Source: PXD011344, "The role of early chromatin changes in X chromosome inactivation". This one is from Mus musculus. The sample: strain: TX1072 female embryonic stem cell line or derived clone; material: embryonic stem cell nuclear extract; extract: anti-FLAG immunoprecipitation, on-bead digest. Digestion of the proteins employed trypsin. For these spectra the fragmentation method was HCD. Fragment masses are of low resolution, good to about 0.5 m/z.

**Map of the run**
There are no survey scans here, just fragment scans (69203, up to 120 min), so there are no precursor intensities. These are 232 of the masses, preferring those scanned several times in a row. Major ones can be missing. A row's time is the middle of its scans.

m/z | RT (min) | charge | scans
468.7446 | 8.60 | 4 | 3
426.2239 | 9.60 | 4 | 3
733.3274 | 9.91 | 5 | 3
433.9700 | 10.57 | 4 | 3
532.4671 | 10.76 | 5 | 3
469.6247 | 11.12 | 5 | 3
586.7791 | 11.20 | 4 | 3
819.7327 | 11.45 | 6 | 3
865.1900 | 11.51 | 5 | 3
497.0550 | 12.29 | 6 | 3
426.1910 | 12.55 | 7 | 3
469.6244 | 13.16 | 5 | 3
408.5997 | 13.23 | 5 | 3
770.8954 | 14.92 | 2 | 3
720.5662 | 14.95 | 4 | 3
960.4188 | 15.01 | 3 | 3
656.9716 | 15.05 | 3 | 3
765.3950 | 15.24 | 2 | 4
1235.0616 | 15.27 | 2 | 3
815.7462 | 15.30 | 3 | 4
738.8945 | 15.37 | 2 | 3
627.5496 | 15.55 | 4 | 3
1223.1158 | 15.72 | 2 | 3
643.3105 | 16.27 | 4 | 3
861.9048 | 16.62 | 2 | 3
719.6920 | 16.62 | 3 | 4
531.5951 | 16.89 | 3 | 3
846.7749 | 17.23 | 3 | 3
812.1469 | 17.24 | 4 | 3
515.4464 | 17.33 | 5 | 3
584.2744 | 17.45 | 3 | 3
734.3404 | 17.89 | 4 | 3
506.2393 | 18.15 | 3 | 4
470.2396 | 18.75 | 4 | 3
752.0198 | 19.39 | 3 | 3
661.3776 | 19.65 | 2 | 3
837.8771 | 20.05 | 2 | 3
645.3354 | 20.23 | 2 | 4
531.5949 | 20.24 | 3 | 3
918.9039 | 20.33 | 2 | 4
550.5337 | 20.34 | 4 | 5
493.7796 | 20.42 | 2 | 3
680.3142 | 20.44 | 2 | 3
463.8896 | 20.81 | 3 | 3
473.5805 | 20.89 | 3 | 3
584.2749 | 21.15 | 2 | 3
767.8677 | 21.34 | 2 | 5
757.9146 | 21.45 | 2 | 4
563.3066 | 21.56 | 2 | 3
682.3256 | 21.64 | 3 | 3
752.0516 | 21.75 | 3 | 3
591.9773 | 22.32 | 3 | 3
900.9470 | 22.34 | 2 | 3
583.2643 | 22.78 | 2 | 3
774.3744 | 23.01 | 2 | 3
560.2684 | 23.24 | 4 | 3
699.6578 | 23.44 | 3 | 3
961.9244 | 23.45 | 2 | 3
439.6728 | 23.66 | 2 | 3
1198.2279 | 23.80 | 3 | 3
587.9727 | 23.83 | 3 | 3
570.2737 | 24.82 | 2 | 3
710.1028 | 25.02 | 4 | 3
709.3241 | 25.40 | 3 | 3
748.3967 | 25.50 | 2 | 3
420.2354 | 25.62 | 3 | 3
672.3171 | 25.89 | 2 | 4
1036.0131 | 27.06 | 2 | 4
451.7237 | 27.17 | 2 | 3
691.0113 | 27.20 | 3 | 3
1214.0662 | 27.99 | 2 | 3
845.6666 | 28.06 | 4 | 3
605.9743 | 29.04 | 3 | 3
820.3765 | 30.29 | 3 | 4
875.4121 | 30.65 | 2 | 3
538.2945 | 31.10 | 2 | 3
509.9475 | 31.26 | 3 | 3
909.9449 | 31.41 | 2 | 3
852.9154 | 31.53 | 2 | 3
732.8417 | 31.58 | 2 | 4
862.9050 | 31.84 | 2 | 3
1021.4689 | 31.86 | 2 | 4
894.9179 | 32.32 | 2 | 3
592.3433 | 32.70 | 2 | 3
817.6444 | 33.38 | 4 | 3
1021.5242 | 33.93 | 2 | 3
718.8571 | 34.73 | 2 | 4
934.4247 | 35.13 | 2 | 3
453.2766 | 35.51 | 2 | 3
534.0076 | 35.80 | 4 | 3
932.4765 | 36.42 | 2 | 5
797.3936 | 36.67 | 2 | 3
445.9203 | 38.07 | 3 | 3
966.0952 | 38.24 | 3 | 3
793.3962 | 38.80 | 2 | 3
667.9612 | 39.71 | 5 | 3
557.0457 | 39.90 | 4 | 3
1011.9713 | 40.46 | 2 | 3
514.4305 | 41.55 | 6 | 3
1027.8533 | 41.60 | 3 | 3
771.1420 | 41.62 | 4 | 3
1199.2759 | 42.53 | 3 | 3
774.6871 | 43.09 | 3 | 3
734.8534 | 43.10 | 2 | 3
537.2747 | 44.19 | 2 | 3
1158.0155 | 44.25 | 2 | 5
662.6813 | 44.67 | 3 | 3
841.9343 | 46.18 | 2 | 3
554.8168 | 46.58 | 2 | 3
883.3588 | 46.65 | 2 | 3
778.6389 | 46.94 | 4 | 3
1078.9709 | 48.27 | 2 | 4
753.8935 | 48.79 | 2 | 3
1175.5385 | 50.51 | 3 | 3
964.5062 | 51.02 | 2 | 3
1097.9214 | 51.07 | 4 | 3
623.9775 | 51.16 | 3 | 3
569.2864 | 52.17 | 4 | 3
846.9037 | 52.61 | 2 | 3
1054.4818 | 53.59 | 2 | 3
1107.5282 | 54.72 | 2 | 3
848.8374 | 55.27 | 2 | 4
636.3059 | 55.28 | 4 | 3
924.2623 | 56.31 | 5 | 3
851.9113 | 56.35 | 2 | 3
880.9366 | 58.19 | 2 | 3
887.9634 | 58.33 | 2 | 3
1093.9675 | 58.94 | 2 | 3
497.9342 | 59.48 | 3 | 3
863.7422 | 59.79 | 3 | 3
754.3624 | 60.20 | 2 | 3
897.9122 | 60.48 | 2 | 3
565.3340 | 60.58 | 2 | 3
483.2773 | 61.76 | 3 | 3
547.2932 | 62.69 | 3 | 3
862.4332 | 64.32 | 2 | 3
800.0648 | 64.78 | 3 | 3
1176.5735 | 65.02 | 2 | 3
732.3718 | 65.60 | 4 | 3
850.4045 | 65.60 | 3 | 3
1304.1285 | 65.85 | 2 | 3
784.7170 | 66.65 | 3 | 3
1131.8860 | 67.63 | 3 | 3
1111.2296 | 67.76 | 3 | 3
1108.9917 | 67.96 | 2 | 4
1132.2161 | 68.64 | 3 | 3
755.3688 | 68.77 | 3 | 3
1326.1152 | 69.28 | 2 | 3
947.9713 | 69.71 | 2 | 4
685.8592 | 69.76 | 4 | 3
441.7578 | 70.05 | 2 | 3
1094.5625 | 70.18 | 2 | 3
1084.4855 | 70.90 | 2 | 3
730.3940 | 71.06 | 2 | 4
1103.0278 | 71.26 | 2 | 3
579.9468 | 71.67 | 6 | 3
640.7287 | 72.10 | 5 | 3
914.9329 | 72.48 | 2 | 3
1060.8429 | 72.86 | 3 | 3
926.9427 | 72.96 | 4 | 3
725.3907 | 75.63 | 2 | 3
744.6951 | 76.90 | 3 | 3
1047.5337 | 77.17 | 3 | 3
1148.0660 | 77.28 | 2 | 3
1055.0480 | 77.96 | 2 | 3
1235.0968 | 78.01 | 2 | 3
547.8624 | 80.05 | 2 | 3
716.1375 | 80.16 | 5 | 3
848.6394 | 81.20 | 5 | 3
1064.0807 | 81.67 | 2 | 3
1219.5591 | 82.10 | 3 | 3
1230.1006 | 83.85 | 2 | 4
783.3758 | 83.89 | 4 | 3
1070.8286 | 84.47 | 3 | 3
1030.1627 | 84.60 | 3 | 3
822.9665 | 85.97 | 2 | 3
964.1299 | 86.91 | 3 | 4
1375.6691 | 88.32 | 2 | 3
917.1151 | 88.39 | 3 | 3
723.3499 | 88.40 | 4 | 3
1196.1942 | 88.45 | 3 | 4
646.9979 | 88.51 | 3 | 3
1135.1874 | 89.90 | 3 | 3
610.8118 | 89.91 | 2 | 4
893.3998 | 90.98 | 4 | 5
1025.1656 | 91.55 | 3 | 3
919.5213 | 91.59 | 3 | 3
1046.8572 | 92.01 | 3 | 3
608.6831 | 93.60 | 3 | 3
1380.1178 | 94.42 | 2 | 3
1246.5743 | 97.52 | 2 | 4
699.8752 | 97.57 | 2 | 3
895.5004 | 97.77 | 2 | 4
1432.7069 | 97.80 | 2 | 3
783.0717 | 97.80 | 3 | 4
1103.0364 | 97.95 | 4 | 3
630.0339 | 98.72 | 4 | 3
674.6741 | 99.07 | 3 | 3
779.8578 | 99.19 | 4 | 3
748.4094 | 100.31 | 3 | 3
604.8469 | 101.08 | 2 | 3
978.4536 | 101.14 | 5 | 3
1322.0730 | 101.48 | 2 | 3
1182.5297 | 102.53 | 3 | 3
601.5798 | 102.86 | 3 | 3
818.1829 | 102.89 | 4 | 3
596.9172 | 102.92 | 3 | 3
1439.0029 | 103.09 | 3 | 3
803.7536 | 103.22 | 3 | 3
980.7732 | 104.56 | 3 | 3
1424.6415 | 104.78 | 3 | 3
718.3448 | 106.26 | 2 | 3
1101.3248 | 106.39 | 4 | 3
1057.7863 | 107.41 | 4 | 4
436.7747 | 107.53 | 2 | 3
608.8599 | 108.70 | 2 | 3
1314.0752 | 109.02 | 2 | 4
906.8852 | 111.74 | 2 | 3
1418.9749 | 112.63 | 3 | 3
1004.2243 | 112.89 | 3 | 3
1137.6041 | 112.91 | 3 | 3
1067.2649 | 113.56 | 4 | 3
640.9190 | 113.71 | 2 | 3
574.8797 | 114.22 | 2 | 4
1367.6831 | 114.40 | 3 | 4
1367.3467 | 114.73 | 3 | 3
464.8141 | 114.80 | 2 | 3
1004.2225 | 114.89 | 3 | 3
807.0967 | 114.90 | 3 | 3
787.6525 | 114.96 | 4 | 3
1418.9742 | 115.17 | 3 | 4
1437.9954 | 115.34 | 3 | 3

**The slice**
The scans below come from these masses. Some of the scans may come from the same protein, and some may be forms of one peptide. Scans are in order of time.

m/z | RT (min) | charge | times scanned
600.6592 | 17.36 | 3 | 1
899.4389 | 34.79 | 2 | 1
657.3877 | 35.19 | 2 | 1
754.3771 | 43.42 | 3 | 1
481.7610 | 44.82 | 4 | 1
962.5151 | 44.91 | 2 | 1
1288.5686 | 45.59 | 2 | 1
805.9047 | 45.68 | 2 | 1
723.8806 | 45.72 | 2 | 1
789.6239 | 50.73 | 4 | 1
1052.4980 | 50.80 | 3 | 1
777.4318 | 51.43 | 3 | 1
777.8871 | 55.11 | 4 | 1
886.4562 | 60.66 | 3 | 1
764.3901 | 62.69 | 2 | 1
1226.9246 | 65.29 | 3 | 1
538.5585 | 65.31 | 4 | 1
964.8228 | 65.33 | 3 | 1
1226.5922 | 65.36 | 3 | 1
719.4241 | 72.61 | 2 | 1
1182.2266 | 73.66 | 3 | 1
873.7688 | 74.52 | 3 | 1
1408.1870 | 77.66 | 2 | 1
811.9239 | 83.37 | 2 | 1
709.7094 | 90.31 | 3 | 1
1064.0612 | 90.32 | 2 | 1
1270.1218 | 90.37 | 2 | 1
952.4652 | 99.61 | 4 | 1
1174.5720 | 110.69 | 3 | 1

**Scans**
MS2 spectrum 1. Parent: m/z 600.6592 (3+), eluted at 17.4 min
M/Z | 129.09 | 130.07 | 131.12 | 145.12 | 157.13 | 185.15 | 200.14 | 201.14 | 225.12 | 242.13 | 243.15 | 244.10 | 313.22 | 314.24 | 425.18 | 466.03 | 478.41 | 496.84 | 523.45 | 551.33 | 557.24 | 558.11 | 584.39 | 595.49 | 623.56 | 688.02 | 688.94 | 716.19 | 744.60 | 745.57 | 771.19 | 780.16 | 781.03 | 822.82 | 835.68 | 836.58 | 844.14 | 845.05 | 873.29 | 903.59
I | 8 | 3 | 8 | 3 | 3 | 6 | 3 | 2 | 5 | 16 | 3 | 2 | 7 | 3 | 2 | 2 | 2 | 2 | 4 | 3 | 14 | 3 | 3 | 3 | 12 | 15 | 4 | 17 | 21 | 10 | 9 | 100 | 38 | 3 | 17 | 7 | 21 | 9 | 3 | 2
Explained peaks: {"y1-18": 129.09, "b2-17": 225.12, "b2": 242.13, "b3": 313.22, "y8^2": 523.45, "y10^2": 623.56, "y11^2": 688.02, "y12^2": 744.60, "y13-18^2": 771.19, "y13^2": 780.16, "y14^2": 844.14}
Best hit: IQALEAELREESQRK (fairly confident)
Protein: Kinesin-like protein KIF14 (Kif14, L0N7N1)

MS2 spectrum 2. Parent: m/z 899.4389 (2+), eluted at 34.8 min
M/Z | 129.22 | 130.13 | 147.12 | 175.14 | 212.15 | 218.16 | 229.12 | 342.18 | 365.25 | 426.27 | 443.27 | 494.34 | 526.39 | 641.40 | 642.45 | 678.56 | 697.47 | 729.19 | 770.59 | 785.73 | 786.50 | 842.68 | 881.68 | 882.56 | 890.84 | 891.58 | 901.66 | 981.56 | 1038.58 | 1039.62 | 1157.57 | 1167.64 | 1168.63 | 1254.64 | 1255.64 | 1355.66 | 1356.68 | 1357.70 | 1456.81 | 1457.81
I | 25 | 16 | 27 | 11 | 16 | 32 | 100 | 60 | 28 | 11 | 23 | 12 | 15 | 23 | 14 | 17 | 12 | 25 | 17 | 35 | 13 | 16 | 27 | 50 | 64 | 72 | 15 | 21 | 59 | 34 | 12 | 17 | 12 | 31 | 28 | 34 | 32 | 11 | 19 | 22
Explained peaks: {"y1-18": 129.22, "y1": 147.12, "b2-17": 212.15, "y2": 218.16, "b2": 229.12, "b3": 342.18, "y3": 365.25, "b4-17": 426.27, "b4": 443.27, "y4": 494.34, "b5-18": 526.39, "y5": 641.40, "y12^2": 678.56, "y13^2": 729.19, "y14^2": 785.73, "y15^2": 842.68, "p-18^2": 890.84, "y8": 981.56, "y9": 1038.58, "y9 13C": 1039.62, "b11": 1157.57, "y10": 1167.64, "y10 13C": 1168.63, "y11": 1254.64, "y11 13C": 1255.64, "y12": 1355.66, "y12 13C": 1356.68, "y13": 1456.81}
Best hit: NNLTTSEGPKDFEFAK (confident)
Protein: Kinesin-like protein KIF14 (Kif14, L0N7N1)

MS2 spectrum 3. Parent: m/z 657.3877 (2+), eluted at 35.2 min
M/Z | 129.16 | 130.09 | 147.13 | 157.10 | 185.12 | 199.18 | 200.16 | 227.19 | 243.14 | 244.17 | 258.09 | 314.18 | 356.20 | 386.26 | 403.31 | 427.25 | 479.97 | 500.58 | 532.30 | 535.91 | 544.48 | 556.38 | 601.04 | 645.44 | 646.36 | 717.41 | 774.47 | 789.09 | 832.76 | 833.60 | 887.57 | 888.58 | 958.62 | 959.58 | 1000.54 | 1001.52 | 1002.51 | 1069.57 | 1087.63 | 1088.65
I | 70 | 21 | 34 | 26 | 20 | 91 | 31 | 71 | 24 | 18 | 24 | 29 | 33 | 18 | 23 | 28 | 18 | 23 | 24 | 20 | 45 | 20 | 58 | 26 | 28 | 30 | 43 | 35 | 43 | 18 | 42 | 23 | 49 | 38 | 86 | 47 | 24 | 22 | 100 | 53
Explained peaks: {"y1-18": 129.16, "y1": 147.13, "a2": 199.18, "b2": 227.19, "y2-17": 258.09, "y5-18^2": 314.18, "b3": 356.20, "y3-17": 386.26, "y3": 403.31, "b4": 427.25, "y8^2": 479.97, "y4": 532.30, "y9^2": 544.48, "y10^2": 601.04, "y5": 645.44, "y6": 774.47, "y7": 887.57, "y7 13C": 888.58, "y8": 958.62, "y8 13C": 959.58, "y9-18": 1069.57, "y9": 1087.63, "y9 13C": 1088.65}
Best hit: ILEALEIEKQK (confident)
Protein: Kinesin-like protein KIF14 (Kif14, L0N7N1)

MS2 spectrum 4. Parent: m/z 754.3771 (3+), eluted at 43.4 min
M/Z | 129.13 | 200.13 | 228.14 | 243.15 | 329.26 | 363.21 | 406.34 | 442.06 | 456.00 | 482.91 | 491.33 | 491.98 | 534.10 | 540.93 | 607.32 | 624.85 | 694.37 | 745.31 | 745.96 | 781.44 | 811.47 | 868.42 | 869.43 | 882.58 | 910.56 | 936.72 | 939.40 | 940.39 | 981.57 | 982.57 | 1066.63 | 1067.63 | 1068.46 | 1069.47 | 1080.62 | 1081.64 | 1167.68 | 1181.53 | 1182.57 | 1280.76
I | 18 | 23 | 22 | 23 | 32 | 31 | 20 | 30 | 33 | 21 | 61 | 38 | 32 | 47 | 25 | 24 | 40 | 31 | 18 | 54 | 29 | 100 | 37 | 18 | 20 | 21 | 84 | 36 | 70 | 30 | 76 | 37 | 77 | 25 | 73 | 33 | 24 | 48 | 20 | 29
Explained peaks: {"y3": 363.21, "b7^2": 406.34, "b8^2": 456.00, "b9^2": 491.33, "b10^2": 540.93, "y5": 607.32, "y6": 694.37, "y7": 781.44, "b7": 811.47, "y8": 868.42, "y8 13C": 869.43, "a8": 882.58, "b8": 910.56, "y9": 939.40, "y9 13C": 940.39, "b9": 981.57, "b9 13C": 982.57, "y10": 1068.46, "y10 13C": 1069.47, "b10": 1080.62, "b10 13C": 1081.64, "y11": 1181.53, "y11 13C": 1182.57, "y12": 1280.76}
Best hit: LLRNGQEVAVLEASSSEDMGR (confident)
Protein: Actin filament-associated protein 1 (Afap1, Q80YS6)

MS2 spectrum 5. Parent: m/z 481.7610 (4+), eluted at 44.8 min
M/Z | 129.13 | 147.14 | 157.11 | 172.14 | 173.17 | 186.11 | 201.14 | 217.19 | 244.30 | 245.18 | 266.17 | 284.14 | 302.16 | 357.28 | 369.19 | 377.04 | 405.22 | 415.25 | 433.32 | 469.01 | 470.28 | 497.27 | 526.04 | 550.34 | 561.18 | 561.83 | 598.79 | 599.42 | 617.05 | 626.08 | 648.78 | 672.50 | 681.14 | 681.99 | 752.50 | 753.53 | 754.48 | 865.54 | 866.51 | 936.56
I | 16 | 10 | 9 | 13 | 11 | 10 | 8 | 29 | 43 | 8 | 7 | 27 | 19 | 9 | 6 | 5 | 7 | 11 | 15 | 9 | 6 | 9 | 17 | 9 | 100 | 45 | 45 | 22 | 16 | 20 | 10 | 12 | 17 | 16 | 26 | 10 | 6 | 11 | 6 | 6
Explained peaks: {"y1-18": 129.13, "y1": 147.14, "b2": 201.14, "b3-18": 284.14, "b3": 302.16, "y6^2": 377.04, "b4-18": 415.25, "b4 or y7^2": 433.32, "y8^2": 469.01, "y9^2": 526.04, "y4": 550.34, "y10^2": 561.18, "y11-18^2": 617.05, "y11^2": 626.08, "y6": 752.50, "y6 13C": 753.53, "y7": 865.54, "y7 13C": 866.51, "y8": 936.56}
Best hit: LSTMIQEANAISDKFKK (confident)
Protein: Kinesin-like protein KIF14 (Kif14, L0N7N1)

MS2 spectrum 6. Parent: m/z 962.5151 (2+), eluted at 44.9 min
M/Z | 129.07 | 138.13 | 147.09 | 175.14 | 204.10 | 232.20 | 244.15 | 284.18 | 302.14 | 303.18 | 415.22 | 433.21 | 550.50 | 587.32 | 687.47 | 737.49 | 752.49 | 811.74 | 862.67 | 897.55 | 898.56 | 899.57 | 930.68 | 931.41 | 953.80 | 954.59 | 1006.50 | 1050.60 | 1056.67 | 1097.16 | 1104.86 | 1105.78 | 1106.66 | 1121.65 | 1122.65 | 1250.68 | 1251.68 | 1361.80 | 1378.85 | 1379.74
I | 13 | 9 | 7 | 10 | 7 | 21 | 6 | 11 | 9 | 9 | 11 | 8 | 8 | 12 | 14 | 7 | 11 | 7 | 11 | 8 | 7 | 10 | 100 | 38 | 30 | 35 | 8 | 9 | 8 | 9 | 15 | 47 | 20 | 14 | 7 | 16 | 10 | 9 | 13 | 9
The same neutral mass as scan 5, at another charge and at about the same time. The peaks in common include scan 5's b3, y1, y4 and y6.
Explained peaks: {"y1-18": 129.07, "y1": 147.09, "b3-18": 284.18, "b3": 302.14, "b4-18": 415.22, "b4": 433.21, "y4": 550.50, "y13-18^2": 737.49, "y6": 752.49, "y15^2": 862.67, "p-18^2": 953.80, "y9": 1050.60, "y10": 1121.65, "y10 13C": 1122.65, "y11": 1250.68, "y11 13C": 1251.68, "y12-17": 1361.80, "y12": 1378.85, "y12 13C": 1379.74}
Best hit: LSTMIQEANAISDKFKK (confident)
Protein: Kinesin-like protein KIF14 (Kif14, L0N7N1)

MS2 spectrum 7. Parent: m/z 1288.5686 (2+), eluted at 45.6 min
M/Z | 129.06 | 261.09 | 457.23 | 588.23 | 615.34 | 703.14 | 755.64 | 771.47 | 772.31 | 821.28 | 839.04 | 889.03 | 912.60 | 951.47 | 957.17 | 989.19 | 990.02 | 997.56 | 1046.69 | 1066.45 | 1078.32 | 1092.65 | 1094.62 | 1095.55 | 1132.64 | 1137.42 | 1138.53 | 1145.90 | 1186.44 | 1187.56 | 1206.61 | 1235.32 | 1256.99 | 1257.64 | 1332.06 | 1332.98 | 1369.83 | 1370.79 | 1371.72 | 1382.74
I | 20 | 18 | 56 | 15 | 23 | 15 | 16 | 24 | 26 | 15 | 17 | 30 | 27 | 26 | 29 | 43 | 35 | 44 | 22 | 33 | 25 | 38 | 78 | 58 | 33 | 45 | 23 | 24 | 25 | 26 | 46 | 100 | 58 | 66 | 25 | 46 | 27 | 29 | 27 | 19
Explained peaks: {"y1-18": 129.06, "y2": 261.09, "y4": 457.23, "y6": 615.34, "b10": 951.47, "y10": 997.56, "b11": 1066.45, "y11": 1094.62, "y11 13C": 1095.55}
Best hit: EAYSGCSGPVDPECSPPPSTSAPVNK (fairly confident)
Protein: Actin filament-associated protein 1 (Afap1, Q80YS6)

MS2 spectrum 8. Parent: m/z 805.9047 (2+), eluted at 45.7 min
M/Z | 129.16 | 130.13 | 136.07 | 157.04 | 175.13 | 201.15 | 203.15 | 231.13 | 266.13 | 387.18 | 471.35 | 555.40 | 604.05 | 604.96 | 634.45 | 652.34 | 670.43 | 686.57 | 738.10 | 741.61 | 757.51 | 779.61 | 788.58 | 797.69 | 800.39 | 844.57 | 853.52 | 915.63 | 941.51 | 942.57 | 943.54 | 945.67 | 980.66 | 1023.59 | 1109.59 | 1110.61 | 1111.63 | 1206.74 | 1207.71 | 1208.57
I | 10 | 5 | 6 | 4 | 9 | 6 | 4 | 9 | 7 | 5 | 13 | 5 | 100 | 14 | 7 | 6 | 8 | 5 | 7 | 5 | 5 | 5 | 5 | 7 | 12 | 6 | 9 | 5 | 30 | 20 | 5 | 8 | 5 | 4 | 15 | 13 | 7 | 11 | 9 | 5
Explained peaks: {"y1-18": 157.04, "y1": 175.13, "a2": 203.15, "b2": 231.13, "b4-18": 387.18, "y9^2": 471.35, "y11^2": 555.40, "y12^2": 604.05, "y6": 634.45, "b7-18": 652.34, "b7": 670.43, "y8": 844.57, "y9": 941.51, "y9 13C": 942.57, "y11": 1109.59, "y11 13C": 1110.61, "y12": 1206.74, "y12 13C": 1207.71}
Best hit: TESSPPAPPISLGSDR (fairly confident)
Protein: Ubiquitin carboxyl-terminal hydrolase 43 (Usp43, Q8BUM9)

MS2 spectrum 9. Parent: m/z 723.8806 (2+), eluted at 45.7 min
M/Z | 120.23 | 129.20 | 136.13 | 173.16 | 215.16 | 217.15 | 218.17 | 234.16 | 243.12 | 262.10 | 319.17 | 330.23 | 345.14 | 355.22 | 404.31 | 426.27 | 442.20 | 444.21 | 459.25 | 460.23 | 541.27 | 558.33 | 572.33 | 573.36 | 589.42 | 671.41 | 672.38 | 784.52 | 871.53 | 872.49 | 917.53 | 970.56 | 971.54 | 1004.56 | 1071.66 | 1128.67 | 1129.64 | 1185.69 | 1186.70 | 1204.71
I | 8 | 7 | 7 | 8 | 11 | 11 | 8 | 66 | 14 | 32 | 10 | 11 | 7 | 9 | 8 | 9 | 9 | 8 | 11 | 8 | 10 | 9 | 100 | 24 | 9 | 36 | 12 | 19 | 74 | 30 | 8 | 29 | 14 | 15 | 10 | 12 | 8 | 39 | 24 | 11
Explained peaks: {"imm(F)": 120.23, "y1-18": 129.20, "y2": 218.17, "a2": 234.16, "b2": 262.10, "b3": 319.17, "y3-17": 330.23, "y4": 404.31, "b5-18": 459.25, "b6-18": 558.33, "y6": 572.33, "y6 13C": 573.36, "y7": 671.41, "y7 13C": 672.38, "y8": 784.52, "y9": 871.53, "y9 13C": 872.49, "y10": 970.56, "y10 13C": 971.54, "y11": 1071.66, "y12": 1128.67, "y12 13C": 1129.64, "y13": 1185.69, "y13 13C": 1186.70}
Best hit: NFGGTVSIVPAGEAK (confident)
Protein: Kinesin-like protein KIF14 (Kif14, L0N7N1)

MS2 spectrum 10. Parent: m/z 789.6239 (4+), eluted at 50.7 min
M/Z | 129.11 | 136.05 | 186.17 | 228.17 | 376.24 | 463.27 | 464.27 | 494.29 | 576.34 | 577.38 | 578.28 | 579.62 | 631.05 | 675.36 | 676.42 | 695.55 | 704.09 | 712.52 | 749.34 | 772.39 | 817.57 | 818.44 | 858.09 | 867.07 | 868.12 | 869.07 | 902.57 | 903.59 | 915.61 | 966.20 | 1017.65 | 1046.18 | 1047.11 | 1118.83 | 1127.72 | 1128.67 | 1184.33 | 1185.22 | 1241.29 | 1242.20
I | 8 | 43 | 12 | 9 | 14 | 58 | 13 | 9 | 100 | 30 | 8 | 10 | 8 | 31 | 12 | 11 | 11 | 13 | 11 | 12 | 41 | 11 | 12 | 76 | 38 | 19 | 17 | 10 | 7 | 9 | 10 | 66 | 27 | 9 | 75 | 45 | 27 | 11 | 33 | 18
Explained peaks: {"b2^2": 129.11, "imm(Y)": 136.05, "y3": 376.24, "y4": 463.27, "y4 13C": 464.27, "y5": 576.34, "y5 13C": 577.38, "b12^2": 631.05, "y6": 675.36, "y6 13C": 676.42, "b13^2": 695.55, "y13^2": 712.52, "y7-17": 772.39, "b15^2": 817.57, "b16-18^2": 858.09, "b16^2": 867.07, "y8": 902.57, "y8 13C": 903.59, "b17^2": 915.61, "b18^2": 966.20, "b19^2": 1017.65, "b20^2": 1046.18, "b21^2": 1127.72, "b22^2": 1184.33, "b23^2": 1241.29}
Best hit: KKPSTDEQTSSAEEDVPTCGYLNVLSNSR (confident)
Protein: Actin filament-associated protein 1 (Afap1, Q80YS6)

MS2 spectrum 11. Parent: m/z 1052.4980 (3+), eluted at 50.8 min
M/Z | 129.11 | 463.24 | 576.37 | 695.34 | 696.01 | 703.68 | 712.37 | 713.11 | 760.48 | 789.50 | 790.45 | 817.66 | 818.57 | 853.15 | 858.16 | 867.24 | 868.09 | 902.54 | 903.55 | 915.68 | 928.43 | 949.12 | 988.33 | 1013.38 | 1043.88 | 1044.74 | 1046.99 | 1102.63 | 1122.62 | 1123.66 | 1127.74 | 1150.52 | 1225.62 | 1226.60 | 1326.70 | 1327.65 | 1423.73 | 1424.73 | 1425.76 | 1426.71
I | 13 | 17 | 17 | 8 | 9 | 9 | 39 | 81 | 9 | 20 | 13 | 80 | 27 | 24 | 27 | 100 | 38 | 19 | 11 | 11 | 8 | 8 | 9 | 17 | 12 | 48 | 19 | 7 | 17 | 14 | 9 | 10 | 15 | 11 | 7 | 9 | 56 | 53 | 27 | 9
The same neutral mass as scan 10, in a different charge state and at about the same time. Recurring here: scan 10's b15^2, b16^2, b17^2, b21^2, y4, y5, y8 and y13^2.
Explained peaks: {"b2^2": 129.11, "y4": 463.24, "y5": 576.37, "b13^2": 695.34, "y13^2": 712.37, "y7": 789.50, "y7 13C": 790.45, "b15^2": 817.66, "b16-18^2": 858.16, "b16^2": 867.24, "y8": 902.54, "y8 13C": 903.55, "b17^2": 915.68, "b10": 1102.63, "y10": 1122.62, "y10 13C": 1123.66, "b21^2": 1127.74, "y11": 1225.62, "y11 13C": 1226.60, "y12": 1326.70, "y13": 1423.73, "y13 13C": 1424.73}
Best hit: KKPSTDEQTSSAEEDVPTCGYLNVLSNSR (fairly confident)
Protein: Actin filament-associated protein 1 (Afap1, Q80YS6)

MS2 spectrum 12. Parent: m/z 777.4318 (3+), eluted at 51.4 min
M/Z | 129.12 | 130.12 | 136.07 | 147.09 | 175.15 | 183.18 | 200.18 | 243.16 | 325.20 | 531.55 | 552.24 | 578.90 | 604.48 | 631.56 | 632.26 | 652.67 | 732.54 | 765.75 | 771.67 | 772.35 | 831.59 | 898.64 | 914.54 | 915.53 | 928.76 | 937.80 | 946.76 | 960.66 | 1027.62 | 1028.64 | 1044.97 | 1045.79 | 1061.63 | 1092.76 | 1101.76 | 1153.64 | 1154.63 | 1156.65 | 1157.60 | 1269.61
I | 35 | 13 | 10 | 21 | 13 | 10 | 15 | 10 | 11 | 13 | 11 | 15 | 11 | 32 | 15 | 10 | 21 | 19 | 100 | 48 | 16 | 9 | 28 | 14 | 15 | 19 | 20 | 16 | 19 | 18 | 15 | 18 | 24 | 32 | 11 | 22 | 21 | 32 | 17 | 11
Explained peaks: {"y1-18": 129.12, "y1": 147.09, "b2-18": 183.18, "y9^2": 531.55, "b10^2 or y10-18^2": 578.90, "y5": 604.48, "y11^2": 652.67, "y6": 732.54, "p-18^3": 771.67, "y7": 831.59, "b8": 914.54, "b8 13C": 915.53, "b16^2": 928.76, "y8": 960.66, "b9": 1027.62, "y9": 1061.63, "b19^2": 1092.76, "b10": 1156.65, "b10 13C": 1157.60, "b11": 1269.61}
Best hit: EAERVSLELELTEVKESLKK (confident)
Protein: Actin filament-associated protein 1 (Afap1, Q80YS6)

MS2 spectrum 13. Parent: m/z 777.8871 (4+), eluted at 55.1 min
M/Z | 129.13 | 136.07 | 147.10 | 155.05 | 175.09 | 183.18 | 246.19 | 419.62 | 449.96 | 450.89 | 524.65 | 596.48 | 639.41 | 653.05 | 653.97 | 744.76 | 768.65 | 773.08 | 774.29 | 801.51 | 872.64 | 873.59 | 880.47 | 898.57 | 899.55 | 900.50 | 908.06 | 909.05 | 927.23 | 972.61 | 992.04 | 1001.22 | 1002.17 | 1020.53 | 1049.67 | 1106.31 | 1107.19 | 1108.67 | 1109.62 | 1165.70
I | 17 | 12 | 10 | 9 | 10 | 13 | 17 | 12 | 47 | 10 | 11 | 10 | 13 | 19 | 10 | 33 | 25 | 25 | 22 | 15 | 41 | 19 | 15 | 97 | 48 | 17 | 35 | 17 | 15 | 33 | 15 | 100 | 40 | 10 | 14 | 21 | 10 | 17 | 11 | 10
Explained peaks: {"y1-18": 129.13, "y1": 147.10, "b7^2": 419.62, "y9^2": 449.96, "b9^2": 524.65, "y8": 801.51, "b16^2": 872.64, "y9-18": 880.47, "y9": 898.57, "y9 13C": 899.55, "b17^2": 908.06, "b18^2": 972.61, "b19-18^2": 992.04, "b19^2": 1001.22, "a9": 1020.53, "b20^2": 1049.67, "b21^2": 1106.31, "y11": 1108.67, "y11 13C": 1109.62, "y12": 1165.70}
Best hit: HRTLENSPISSCDTSDAEGPLPVNSAAVLK (fairly confident)
Protein: Actin filament-associated protein 1 (Afap1, Q80YS6)

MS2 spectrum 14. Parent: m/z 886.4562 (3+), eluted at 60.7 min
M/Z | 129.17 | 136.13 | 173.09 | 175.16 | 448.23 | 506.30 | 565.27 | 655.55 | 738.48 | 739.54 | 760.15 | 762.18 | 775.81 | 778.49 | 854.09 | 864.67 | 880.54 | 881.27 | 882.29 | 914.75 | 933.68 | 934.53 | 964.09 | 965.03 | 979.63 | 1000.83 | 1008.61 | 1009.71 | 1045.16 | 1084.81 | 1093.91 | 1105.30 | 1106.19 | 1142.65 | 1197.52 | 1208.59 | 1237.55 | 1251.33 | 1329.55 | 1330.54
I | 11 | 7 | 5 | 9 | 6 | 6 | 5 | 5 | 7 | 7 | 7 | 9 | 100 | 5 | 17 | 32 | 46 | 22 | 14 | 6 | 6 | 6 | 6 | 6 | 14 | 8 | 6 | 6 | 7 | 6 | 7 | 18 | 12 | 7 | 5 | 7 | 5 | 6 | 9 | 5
Explained peaks: {"a1": 129.17, "y1": 175.16, "y4": 448.23, "b12^2": 655.55, "b14^2": 762.18, "p-18^3": 880.54, "y8": 933.68, "y18^2": 1000.83, "b20^2": 1105.30, "y12-18": 1329.55, "y12-18 13C": 1330.54}
Best hit: RTENGVGNPRVELTLSELQDMAAR picked at isotope +1 (leaning)
Protein: Apoptosis-stimulating of p53 protein 1 (Ppp1r13b, Q62415), if the peptide is right

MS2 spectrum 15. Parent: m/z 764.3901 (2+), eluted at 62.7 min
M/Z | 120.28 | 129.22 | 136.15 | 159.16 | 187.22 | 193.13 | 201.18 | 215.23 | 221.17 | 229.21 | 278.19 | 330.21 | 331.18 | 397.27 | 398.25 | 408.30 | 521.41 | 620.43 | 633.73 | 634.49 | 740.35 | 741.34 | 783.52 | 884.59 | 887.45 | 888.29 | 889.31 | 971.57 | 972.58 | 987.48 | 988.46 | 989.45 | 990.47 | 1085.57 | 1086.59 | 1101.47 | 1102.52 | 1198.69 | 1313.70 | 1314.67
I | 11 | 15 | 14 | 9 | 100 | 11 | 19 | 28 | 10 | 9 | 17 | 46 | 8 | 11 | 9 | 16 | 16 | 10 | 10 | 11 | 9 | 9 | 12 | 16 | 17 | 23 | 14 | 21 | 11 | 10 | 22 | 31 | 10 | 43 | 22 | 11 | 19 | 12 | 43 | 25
Explained peaks: {"y1-18": 129.22, "imm(Y)": 136.15, "a2": 187.22, "b2": 215.23, "b3": 330.21, "y4": 408.30, "y5": 521.41, "y6": 620.43, "y7": 783.52, "y8": 884.59, "y9": 971.57, "y9 13C": 972.58, "y10": 1085.57, "y10 13C": 1086.59, "y11": 1198.69, "y12": 1313.70, "y12 13C": 1314.67}
Best hit: TIDINSTYVISACK (confident)
Protein: Kinesin-like protein KIF14 (Kif14, L0N7N1)

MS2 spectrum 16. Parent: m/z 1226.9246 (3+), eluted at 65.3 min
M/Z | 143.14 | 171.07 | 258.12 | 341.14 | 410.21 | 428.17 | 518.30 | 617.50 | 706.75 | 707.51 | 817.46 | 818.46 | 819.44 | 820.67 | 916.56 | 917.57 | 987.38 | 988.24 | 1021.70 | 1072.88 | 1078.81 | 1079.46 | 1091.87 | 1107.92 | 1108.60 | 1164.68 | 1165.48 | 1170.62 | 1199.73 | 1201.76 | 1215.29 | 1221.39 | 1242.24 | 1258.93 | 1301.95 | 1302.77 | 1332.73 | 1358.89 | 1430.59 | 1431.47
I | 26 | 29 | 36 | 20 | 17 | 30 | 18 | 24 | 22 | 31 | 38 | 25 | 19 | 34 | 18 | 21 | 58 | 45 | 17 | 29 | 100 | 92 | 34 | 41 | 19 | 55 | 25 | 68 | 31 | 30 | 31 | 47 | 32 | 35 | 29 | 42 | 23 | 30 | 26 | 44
Explained peaks: {"a2": 143.14, "b2": 171.07, "b3": 258.12, "b4-18": 341.14, "b8^2": 410.21, "b5-18": 428.17, "y5": 518.30, "y6": 617.50, "y8": 817.46, "y8 13C": 818.46, "y9": 916.56, "y19^2 or b29^3": 987.38, "b30^3": 1021.70, "y31-18^3 or y31-17^3": 1072.88, "y31^3": 1078.81, "y32^3 or b23-18^2": 1107.92, "y34^3": 1170.62, "y24^2": 1258.93, "y25^2": 1301.95, "y26^2": 1358.89, "y28^2": 1430.59, "b28^2": 1431.47}
Best hit: AVSTSPYLGSLSN[Deamidated]GYAHPSGTALHYDDVPCVNGSLK (doubtful); else AVSTSPYLGSLSNGYAHPSGTALHYDDVPCVNGSLK picked at isotope +1 (doubtful)
Deamidation and a 13C precursor both add about 1 Da.
Protein: Actin filament-associated protein 1 (Afap1, Q80YS6), if the peptide is right

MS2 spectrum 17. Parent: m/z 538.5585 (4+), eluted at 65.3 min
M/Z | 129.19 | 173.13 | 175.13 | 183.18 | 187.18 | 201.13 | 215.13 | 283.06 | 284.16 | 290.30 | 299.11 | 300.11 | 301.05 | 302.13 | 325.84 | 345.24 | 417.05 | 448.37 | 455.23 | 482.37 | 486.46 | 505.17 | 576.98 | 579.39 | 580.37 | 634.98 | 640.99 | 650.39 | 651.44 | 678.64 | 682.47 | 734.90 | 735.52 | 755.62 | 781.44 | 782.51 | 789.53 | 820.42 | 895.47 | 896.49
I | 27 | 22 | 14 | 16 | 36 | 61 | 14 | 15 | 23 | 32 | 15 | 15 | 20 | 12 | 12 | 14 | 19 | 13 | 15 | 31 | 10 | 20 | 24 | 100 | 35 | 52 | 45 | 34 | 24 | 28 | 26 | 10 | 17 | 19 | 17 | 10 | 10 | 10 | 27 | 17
Explained peaks: {"a2 or y3^2": 173.13, "y1": 175.13, "b2-18": 183.18, "b2": 201.13, "b3-18": 284.16, "y5^2": 290.30, "y6^2": 325.84, "y3": 345.24, "y8^2": 448.37, "y13^3": 455.23, "y4": 482.37, "y11^2": 576.98, "y5": 579.39, "y5 13C": 580.37, "y6": 650.39, "y14^2": 755.62, "y7": 781.44, "y7 13C": 782.51, "b7": 789.53, "y8": 895.47, "y8 13C": 896.49}
Best hit: LSTLVKFPLSGLNMAPHVAR (confident)
Protein: Ubiquitin carboxyl-terminal hydrolase 43 (Usp43, Q8BUM9)

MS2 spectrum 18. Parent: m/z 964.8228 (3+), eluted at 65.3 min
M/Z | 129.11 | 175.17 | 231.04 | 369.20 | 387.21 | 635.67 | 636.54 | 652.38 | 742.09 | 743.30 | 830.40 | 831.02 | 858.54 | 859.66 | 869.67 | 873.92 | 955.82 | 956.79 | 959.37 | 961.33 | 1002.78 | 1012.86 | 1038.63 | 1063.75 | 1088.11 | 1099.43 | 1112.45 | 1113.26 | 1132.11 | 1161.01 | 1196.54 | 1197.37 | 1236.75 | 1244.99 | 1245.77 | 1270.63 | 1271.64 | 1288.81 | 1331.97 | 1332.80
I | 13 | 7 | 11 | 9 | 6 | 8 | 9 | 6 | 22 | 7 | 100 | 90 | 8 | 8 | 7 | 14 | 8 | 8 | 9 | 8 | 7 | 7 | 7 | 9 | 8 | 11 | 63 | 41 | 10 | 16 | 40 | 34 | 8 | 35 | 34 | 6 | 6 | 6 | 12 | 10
Against scan 8, this peptide measures about 1281.65 Da heavier. Recurring here: that scan's b2 and y1. Shifted by that mass, divided by the ion's charge: scan 8's y9^2 to 1112.45 (y21^2 here), y11^2 to 1196.54 (y23^2 here), y12^2 to 1244.99 (y24^2 here).
Explained peaks: {"y1": 175.17, "b2": 231.04, "b4-18": 387.21, "y21^3": 742.09, "y15^2 or y24^3": 830.40, "y16^2": 858.54, "y20^2": 1063.75, "y21^2": 1112.45, "y23^2": 1196.54, "y24^2": 1244.99, "y26^2": 1331.97}
Best hit: TESSPPAPPISLGSDRLSPAAMNEQALR (fairly confident)
Protein: Ubiquitin carboxyl-terminal hydrolase 43 (Usp43, Q8BUM9)

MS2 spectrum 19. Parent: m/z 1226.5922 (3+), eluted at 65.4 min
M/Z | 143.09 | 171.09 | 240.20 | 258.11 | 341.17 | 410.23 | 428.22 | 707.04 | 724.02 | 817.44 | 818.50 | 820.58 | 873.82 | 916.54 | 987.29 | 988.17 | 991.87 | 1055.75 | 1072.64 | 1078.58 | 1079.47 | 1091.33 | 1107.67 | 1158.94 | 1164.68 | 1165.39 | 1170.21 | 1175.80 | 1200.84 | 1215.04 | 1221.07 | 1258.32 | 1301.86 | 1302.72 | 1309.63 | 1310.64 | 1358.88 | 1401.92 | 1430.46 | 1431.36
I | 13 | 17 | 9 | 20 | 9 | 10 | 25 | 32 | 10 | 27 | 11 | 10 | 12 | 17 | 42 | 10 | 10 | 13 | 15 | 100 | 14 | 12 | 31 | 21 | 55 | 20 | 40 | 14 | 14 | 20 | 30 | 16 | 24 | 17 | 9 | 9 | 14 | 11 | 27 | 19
Explained peaks: {"a2": 143.09, "b2": 171.09, "b3-18": 240.20, "b3": 258.11, "b4-18": 341.17, "b8^2": 410.23, "b5-18": 428.22, "y13^2": 724.02, "y8": 817.44, "y8 13C": 818.50, "y9": 916.54, "y19^2": 987.29, "y29^3": 991.87, "y20^2": 1055.75, "y31^3": 1078.58, "y21^2": 1091.33, "b23-18^2 or y32^3": 1107.67, "y34^3": 1170.21, "y23^2": 1200.84, "y24^2": 1258.32, "y25^2": 1301.86, "y12": 1309.63, "y12 13C": 1310.64, "y27^2": 1401.92, "y28^2": 1430.46}
Best hit: AVSTSPYLGSLSNGYAHPSGTALHYDDVPCVNGSLK (fairly confident)
Protein: Actin filament-associated protein 1 (Afap1, Q80YS6)

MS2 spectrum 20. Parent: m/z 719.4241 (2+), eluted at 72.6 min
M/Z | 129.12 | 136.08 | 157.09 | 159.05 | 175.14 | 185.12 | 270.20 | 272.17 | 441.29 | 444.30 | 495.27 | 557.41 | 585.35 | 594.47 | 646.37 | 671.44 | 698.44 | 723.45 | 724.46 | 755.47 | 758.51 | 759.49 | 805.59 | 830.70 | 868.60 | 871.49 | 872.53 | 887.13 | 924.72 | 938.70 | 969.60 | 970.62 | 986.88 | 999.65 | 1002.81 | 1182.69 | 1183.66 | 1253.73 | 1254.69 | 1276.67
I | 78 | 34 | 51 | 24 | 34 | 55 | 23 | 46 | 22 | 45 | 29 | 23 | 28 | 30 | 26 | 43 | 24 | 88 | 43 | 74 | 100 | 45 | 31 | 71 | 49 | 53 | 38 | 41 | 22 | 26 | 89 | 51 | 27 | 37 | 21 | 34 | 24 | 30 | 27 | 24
Explained peaks: {"a2 or y1-18": 157.09, "y1": 175.14, "b2": 185.12, "y2": 272.17, "a6": 441.29, "y5": 585.35, "y6": 698.44, "y7": 755.47, "y8": 868.60, "b11": 924.72, "y9": 969.60, "y9 13C": 970.62, "y12": 1182.69, "y12 13C": 1183.66, "y13": 1253.73, "y13 13C": 1254.69}
Best hit: ALAGGVTLGLAIEPR (confident)
Protein: Actin filament-associated protein 1 (Afap1, Q80YS6)

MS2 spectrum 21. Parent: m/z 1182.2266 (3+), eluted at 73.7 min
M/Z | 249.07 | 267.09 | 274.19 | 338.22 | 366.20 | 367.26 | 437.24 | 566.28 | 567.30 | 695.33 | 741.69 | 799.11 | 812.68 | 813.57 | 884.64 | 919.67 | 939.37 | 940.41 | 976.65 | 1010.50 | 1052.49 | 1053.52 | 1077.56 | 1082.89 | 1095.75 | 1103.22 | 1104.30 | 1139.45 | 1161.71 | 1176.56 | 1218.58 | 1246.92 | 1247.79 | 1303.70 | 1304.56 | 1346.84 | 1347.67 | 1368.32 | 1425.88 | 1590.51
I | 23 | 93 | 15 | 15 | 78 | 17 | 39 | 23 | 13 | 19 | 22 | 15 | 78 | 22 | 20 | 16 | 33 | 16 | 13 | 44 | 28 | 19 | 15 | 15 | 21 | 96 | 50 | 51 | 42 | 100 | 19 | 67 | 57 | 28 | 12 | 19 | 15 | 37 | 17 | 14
Explained peaks: none made
Best hit: no confident match

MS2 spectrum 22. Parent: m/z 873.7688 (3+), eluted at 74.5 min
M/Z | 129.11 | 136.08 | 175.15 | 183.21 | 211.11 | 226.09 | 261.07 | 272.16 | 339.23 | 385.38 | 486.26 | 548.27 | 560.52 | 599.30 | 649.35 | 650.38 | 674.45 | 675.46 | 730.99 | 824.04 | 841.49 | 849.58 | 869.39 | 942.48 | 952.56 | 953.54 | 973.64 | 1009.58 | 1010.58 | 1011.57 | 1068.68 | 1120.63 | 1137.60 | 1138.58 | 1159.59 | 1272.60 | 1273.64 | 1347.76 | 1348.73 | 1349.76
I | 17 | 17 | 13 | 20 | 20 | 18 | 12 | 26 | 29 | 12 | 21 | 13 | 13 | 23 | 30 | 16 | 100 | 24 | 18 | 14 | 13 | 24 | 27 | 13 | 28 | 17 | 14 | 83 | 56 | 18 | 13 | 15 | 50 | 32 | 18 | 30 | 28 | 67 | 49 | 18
Explained peaks: {"imm(Y)": 136.08, "y1 or b2": 175.15, "y2": 272.16, "y3": 385.38, "y4": 548.27, "y5": 649.35, "y5 13C": 650.38, "y12^2 or b6": 674.45, "y13^2": 730.99, "y7": 849.58, "y8": 952.56, "y8 13C": 953.54, "y17^2": 973.64, "y9": 1009.58, "y9 13C": 1010.58, "y10-17": 1120.63, "y10": 1137.60, "y10 13C": 1138.58, "b10": 1159.59, "b11": 1272.60, "b11 13C": 1273.64, "y12": 1347.76, "y12 13C": 1348.73}
Best hit: SSKDQQPQMELPLQGCSITYIPR (confident)
Protein: Actin filament-associated protein 1 (Afap1, Q80YS6)

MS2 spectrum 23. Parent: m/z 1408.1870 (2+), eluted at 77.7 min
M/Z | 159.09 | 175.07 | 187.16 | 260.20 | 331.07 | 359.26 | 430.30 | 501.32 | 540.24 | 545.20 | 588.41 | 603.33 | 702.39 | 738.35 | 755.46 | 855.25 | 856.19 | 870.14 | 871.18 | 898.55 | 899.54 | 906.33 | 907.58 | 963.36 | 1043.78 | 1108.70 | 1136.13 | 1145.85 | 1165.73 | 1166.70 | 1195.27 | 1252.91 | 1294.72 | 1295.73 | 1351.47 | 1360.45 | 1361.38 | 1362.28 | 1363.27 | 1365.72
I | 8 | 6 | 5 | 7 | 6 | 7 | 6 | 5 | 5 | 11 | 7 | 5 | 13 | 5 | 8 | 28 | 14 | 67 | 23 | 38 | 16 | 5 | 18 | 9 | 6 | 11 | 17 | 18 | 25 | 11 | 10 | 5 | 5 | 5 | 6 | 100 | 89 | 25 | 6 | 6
Relative to scan 13, this peptide measures about 293.16 Da lighter. Recurring here: scan 13's y9, y11 and y12.
Explained peaks: {"a2": 187.16, "y2": 260.20, "y3": 359.26, "y5": 501.32, "b5": 545.20, "y6": 588.41, "y7": 702.39, "b7-17": 738.35, "b7": 755.46, "y9": 898.55, "y9 13C": 899.54, "y11": 1108.70, "y23^2": 1136.13, "y12": 1165.73, "y12 13C": 1166.70, "y13": 1294.72, "y13 13C": 1295.73, "y14": 1365.72}
Best hit: TLENSPISSCDTSDAEGPLPVNSAAVLK (fairly confident)
Protein: Actin filament-associated protein 1 (Afap1, Q80YS6)

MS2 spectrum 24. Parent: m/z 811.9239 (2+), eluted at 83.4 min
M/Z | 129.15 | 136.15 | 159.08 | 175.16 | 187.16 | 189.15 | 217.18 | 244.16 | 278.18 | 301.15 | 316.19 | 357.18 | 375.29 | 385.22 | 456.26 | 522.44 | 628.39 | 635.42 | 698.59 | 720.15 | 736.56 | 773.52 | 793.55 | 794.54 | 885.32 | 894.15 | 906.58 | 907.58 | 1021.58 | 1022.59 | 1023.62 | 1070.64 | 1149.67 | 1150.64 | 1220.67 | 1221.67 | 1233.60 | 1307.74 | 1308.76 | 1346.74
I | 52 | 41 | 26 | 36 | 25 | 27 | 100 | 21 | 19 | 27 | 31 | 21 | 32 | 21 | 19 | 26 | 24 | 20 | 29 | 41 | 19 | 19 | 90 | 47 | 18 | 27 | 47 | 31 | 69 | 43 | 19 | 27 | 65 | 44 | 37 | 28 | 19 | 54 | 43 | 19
Explained peaks: {"y1": 175.16, "a2": 189.15, "b2": 217.18, "b3": 316.19, "y3-18": 357.18, "y3": 375.29, "b4-18": 385.22, "b5-18": 456.26, "y4": 522.44, "y5": 635.42, "y6": 736.56, "y7": 793.55, "y7 13C": 794.54, "y8": 906.58, "y8 13C": 907.58, "y9": 1021.58, "y9 13C": 1022.59, "y10": 1149.67, "y10 13C": 1150.64, "y11": 1220.67, "y11 13C": 1221.67, "y12": 1307.74, "y12 13C": 1308.76}
Best hit: SEVSAQDLGTLFSIR (confident)
Protein: Ubiquitin carboxyl-terminal hydrolase 43 (Usp43, Q8BUM9)

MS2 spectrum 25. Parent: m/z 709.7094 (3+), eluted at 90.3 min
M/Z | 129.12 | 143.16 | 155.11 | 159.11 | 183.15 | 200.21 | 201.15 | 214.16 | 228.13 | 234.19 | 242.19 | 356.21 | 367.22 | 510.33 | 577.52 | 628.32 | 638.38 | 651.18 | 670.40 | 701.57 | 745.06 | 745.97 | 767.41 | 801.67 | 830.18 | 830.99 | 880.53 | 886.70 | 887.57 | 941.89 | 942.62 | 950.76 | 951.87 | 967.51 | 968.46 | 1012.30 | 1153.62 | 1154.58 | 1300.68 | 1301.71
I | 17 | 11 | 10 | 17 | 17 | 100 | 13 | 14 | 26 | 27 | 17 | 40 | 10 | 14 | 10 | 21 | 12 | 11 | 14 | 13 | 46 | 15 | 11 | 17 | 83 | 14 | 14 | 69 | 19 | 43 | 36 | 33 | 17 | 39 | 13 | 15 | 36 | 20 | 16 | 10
Explained peaks: {"y1-18": 129.12, "imm(W)": 159.11, "a2": 200.21, "b2": 228.13, "y2": 234.19, "b3": 356.21, "y4": 510.33, "y9^2": 577.52, "y5": 638.38, "y10^2": 651.18, "y11^2": 701.57, "y12^2": 745.06, "y6": 767.41, "y13^2": 801.67, "y14^2": 830.18, "y7": 880.53, "y15^2": 886.70, "y16^2": 950.76, "y8": 967.51, "y8 13C": 968.46, "y9": 1153.62, "y9 13C": 1154.58, "y10": 1300.68, "y10 13C": 1301.71}
Best hit: NLQLGISTFWSLEKFESK (confident)
Protein: Kinesin-like protein KIF14 (Kif14, L0N7N1)

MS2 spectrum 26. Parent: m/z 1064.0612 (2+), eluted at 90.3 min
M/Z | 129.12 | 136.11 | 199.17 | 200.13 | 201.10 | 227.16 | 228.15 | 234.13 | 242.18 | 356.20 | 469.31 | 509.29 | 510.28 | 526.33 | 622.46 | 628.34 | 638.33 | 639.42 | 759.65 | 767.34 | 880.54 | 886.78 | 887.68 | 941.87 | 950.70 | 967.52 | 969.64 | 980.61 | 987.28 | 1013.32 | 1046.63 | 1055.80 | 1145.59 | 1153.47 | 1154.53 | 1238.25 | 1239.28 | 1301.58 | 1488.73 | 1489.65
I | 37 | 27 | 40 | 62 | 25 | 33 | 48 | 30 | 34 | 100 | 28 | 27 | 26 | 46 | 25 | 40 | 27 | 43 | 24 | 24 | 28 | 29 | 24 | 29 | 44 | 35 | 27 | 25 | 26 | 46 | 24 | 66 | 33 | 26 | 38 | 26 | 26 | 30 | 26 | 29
The same neutral mass as scan 25, in a different charge state and at about the same time. Recurring here: that scan's y4, y5, y6, y7, y8, y9, y15^2 and y16^2.
Explained peaks: {"y1-18": 129.12, "a2": 200.13, "b2": 228.15, "y2": 234.13, "b3": 356.20, "b4": 469.31, "b5-17": 509.29, "y4": 510.28, "b5": 526.33, "b6-17": 622.46, "y5": 638.33, "b6": 639.42, "y6": 767.34, "y7": 880.54, "y15^2": 886.78, "y16^2": 950.70, "y8": 967.52, "y9": 1153.47, "y12": 1488.73, "b13": 1489.65}
Best hit: NLQLGISTFWSLEKFESK (confident)
Protein: Kinesin-like protein KIF14 (Kif14, L0N7N1)

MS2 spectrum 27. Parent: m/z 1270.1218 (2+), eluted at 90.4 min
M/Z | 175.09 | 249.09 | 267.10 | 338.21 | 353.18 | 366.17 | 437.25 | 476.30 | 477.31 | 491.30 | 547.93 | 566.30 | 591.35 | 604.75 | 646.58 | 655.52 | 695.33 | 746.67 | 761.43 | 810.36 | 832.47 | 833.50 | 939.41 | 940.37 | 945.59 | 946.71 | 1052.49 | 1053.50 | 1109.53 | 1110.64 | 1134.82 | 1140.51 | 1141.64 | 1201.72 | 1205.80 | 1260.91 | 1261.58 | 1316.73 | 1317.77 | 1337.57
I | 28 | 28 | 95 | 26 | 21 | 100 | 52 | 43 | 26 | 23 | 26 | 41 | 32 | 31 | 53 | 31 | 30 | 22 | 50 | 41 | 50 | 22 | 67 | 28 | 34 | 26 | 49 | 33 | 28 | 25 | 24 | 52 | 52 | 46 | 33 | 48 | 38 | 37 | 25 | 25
Explained peaks: none made
Best hit: unknown

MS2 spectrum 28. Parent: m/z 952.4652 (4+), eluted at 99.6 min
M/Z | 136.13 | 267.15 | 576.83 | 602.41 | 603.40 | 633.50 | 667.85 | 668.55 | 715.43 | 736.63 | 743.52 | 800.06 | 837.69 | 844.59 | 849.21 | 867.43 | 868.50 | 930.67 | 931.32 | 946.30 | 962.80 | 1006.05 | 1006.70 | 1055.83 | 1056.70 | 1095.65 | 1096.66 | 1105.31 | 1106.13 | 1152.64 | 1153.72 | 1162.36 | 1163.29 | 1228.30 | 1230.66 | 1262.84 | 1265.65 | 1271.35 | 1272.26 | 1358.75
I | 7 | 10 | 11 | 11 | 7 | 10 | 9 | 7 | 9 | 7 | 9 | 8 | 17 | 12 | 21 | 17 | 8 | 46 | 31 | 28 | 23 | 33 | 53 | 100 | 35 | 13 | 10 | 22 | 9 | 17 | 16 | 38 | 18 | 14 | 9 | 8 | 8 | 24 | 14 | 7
Explained peaks: {"imm(Y)": 136.13, "b2": 267.15, "b11^2": 576.83, "y5": 602.41, "b12^2": 633.50, "y6": 715.43, "y12^2": 736.63, "b15^2": 800.06, "y14^2": 837.69, "y7": 844.59, "b8": 867.43, "b8 13C": 868.50, "y16^2": 962.80, "y17^2": 1006.05, "y18^2": 1055.83, "b10": 1095.65, "b10 13C": 1096.66, "y19^2": 1105.31, "b11": 1152.64, "y20^2": 1162.36, "y21^2": 1228.30, "y10": 1230.66, "y22-18^2": 1262.84, "b12": 1265.65, "y11": 1358.75}
Best hit: EHPVSGPYVEGLSMN[Deamidated]VVSSYSDIQSWLELGNKQR (tentative); else EHPVSGPYVEGLSMNVVSSYSDIQSWLELGNKQR picked at isotope +1 (doubtful); else EHPVSGPYVEGLSMNVVSSYSDIQ[Deamidated]SWLELGNKQR (doubtful)
Protein: Kinesin-like protein KIF14 (Kif14, L0N7N1)

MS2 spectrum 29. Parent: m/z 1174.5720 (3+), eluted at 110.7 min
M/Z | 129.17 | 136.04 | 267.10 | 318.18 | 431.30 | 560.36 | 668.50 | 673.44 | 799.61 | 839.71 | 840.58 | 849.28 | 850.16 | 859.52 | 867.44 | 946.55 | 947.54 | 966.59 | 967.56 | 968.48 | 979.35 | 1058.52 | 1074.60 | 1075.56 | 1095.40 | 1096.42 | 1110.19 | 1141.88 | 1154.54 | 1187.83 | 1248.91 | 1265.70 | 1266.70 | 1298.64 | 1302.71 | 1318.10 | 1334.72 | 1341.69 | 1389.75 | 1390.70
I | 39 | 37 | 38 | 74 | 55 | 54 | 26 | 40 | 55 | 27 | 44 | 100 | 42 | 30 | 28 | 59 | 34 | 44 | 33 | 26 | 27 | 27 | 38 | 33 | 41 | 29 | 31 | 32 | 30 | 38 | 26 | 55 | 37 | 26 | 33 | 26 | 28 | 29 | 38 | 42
Explained peaks: {"y1-18": 129.17, "imm(Y)": 136.04, "b2": 267.10, "y3": 318.18, "y4": 431.30, "y5": 560.36, "y6": 673.44, "b15^2": 799.61, "b16^2": 849.28, "y7": 859.52, "b8": 867.44, "y8": 946.55, "y8 13C": 947.54, "b9": 966.59, "b9 13C": 967.56, "y9": 1074.60, "y10": 1187.83, "b12": 1265.70, "b12 13C": 1266.70, "y11": 1302.71, "b13-18": 1334.72, "y12": 1389.75}
Best hit: EHPVSGPYVEGLSMNVVSSYSDIQSWLELGNK (confident)
Protein: Kinesin-like protein KIF14 (Kif14, L0N7N1)

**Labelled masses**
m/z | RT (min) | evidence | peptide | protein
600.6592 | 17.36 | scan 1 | IQALEAELREESQRK | Kif14
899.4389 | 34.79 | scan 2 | NNLTTSEGPKDFEFAK | Kif14
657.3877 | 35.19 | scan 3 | ILEALEIEKQK | Kif14
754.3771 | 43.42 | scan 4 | LLRNGQEVAVLEASSSEDMGR | Afap1
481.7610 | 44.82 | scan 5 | LSTMIQEANAISDKFKK | Kif14
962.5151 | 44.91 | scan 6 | LSTMIQEANAISDKFKK | Kif14
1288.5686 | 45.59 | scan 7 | EAYSGCSGPVDPECSPPPSTSAPVNK | Afap1
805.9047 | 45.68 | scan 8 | TESSPPAPPISLGSDR | Usp43
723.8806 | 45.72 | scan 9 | NFGGTVSIVPAGEAK | Kif14
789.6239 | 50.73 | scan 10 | KKPSTDEQTSSAEEDVPTCGYLNVLSNSR | Afap1
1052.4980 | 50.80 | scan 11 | KKPSTDEQTSSAEEDVPTCGYLNVLSNSR | Afap1
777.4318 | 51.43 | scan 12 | EAERVSLELELTEVKESLKK | Afap1
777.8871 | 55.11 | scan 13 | HRTLENSPISSCDTSDAEGPLPVNSAAVLK | Afap1
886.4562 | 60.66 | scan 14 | RTENGVGNPRVELTLSELQDMAAR picked at isotope +1 (uncertain) | Ppp1r13b, if the peptide is right
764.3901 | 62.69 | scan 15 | TIDINSTYVISACK | Kif14
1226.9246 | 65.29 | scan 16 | AVSTSPYLGSLSN[Deamidated]GYAHPSGTALHYDDVPCVNGSLK (only a guess) | Afap1, if the peptide is right
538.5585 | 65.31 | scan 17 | LSTLVKFPLSGLNMAPHVAR | Usp43
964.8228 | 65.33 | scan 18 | TESSPPAPPISLGSDRLSPAAMNEQALR | Usp43
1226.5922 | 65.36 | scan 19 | AVSTSPYLGSLSNGYAHPSGTALHYDDVPCVNGSLK | Afap1
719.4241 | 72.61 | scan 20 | ALAGGVTLGLAIEPR | Afap1
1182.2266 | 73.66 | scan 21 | unknown | -
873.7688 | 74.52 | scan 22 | SSKDQQPQMELPLQGCSITYIPR | Afap1
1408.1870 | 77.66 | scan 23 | TLENSPISSCDTSDAEGPLPVNSAAVLK | Afap1
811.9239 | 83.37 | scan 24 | SEVSAQDLGTLFSIR | Usp43
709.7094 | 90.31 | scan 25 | NLQLGISTFWSLEKFESK | Kif14
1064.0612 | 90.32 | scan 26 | NLQLGISTFWSLEKFESK | Kif14
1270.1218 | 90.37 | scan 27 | unknown | -
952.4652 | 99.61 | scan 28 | EHPVSGPYVEGLSMN[Deamidated]VVSSYSDIQSWLELGNKQR (modification uncertain) | Kif14
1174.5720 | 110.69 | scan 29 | EHPVSGPYVEGLSMNVVSSYSDIQSWLELGNK | Kif14

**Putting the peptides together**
- Scans 1, 2, 3, 5, 6, 9, 15, 25, 26, 28 and 29: 9 peptides of Kinesin-like protein KIF14 (Kif14, L0N7N1). These scans cover residues 59-72, 558-591, 889-903, 949-964, 1016-1030, 1086-1096, 1126-1142 and 1165-1182 of its 1674 residues.
- Scans 4, 7, 10, 11, 12, 13, 19, 20, 22 and 23: 9 peptides of Actin filament-associated protein 1 (Afap1, Q80YS6). These scans cover residues 185-207, 245-270, 334-362, 412-432, 478-513, 627-661 and 674-703 of its 731 residues. Scan 16 may belong here too.
- Scans 8, 17, 18 and 24: 4 peptides of Ubiquitin carboxyl-terminal hydrolase 43 (Usp43, Q8BUM9). These scans cover residues 446-460, 602-621 and 1028-1055 of its 1132 residues.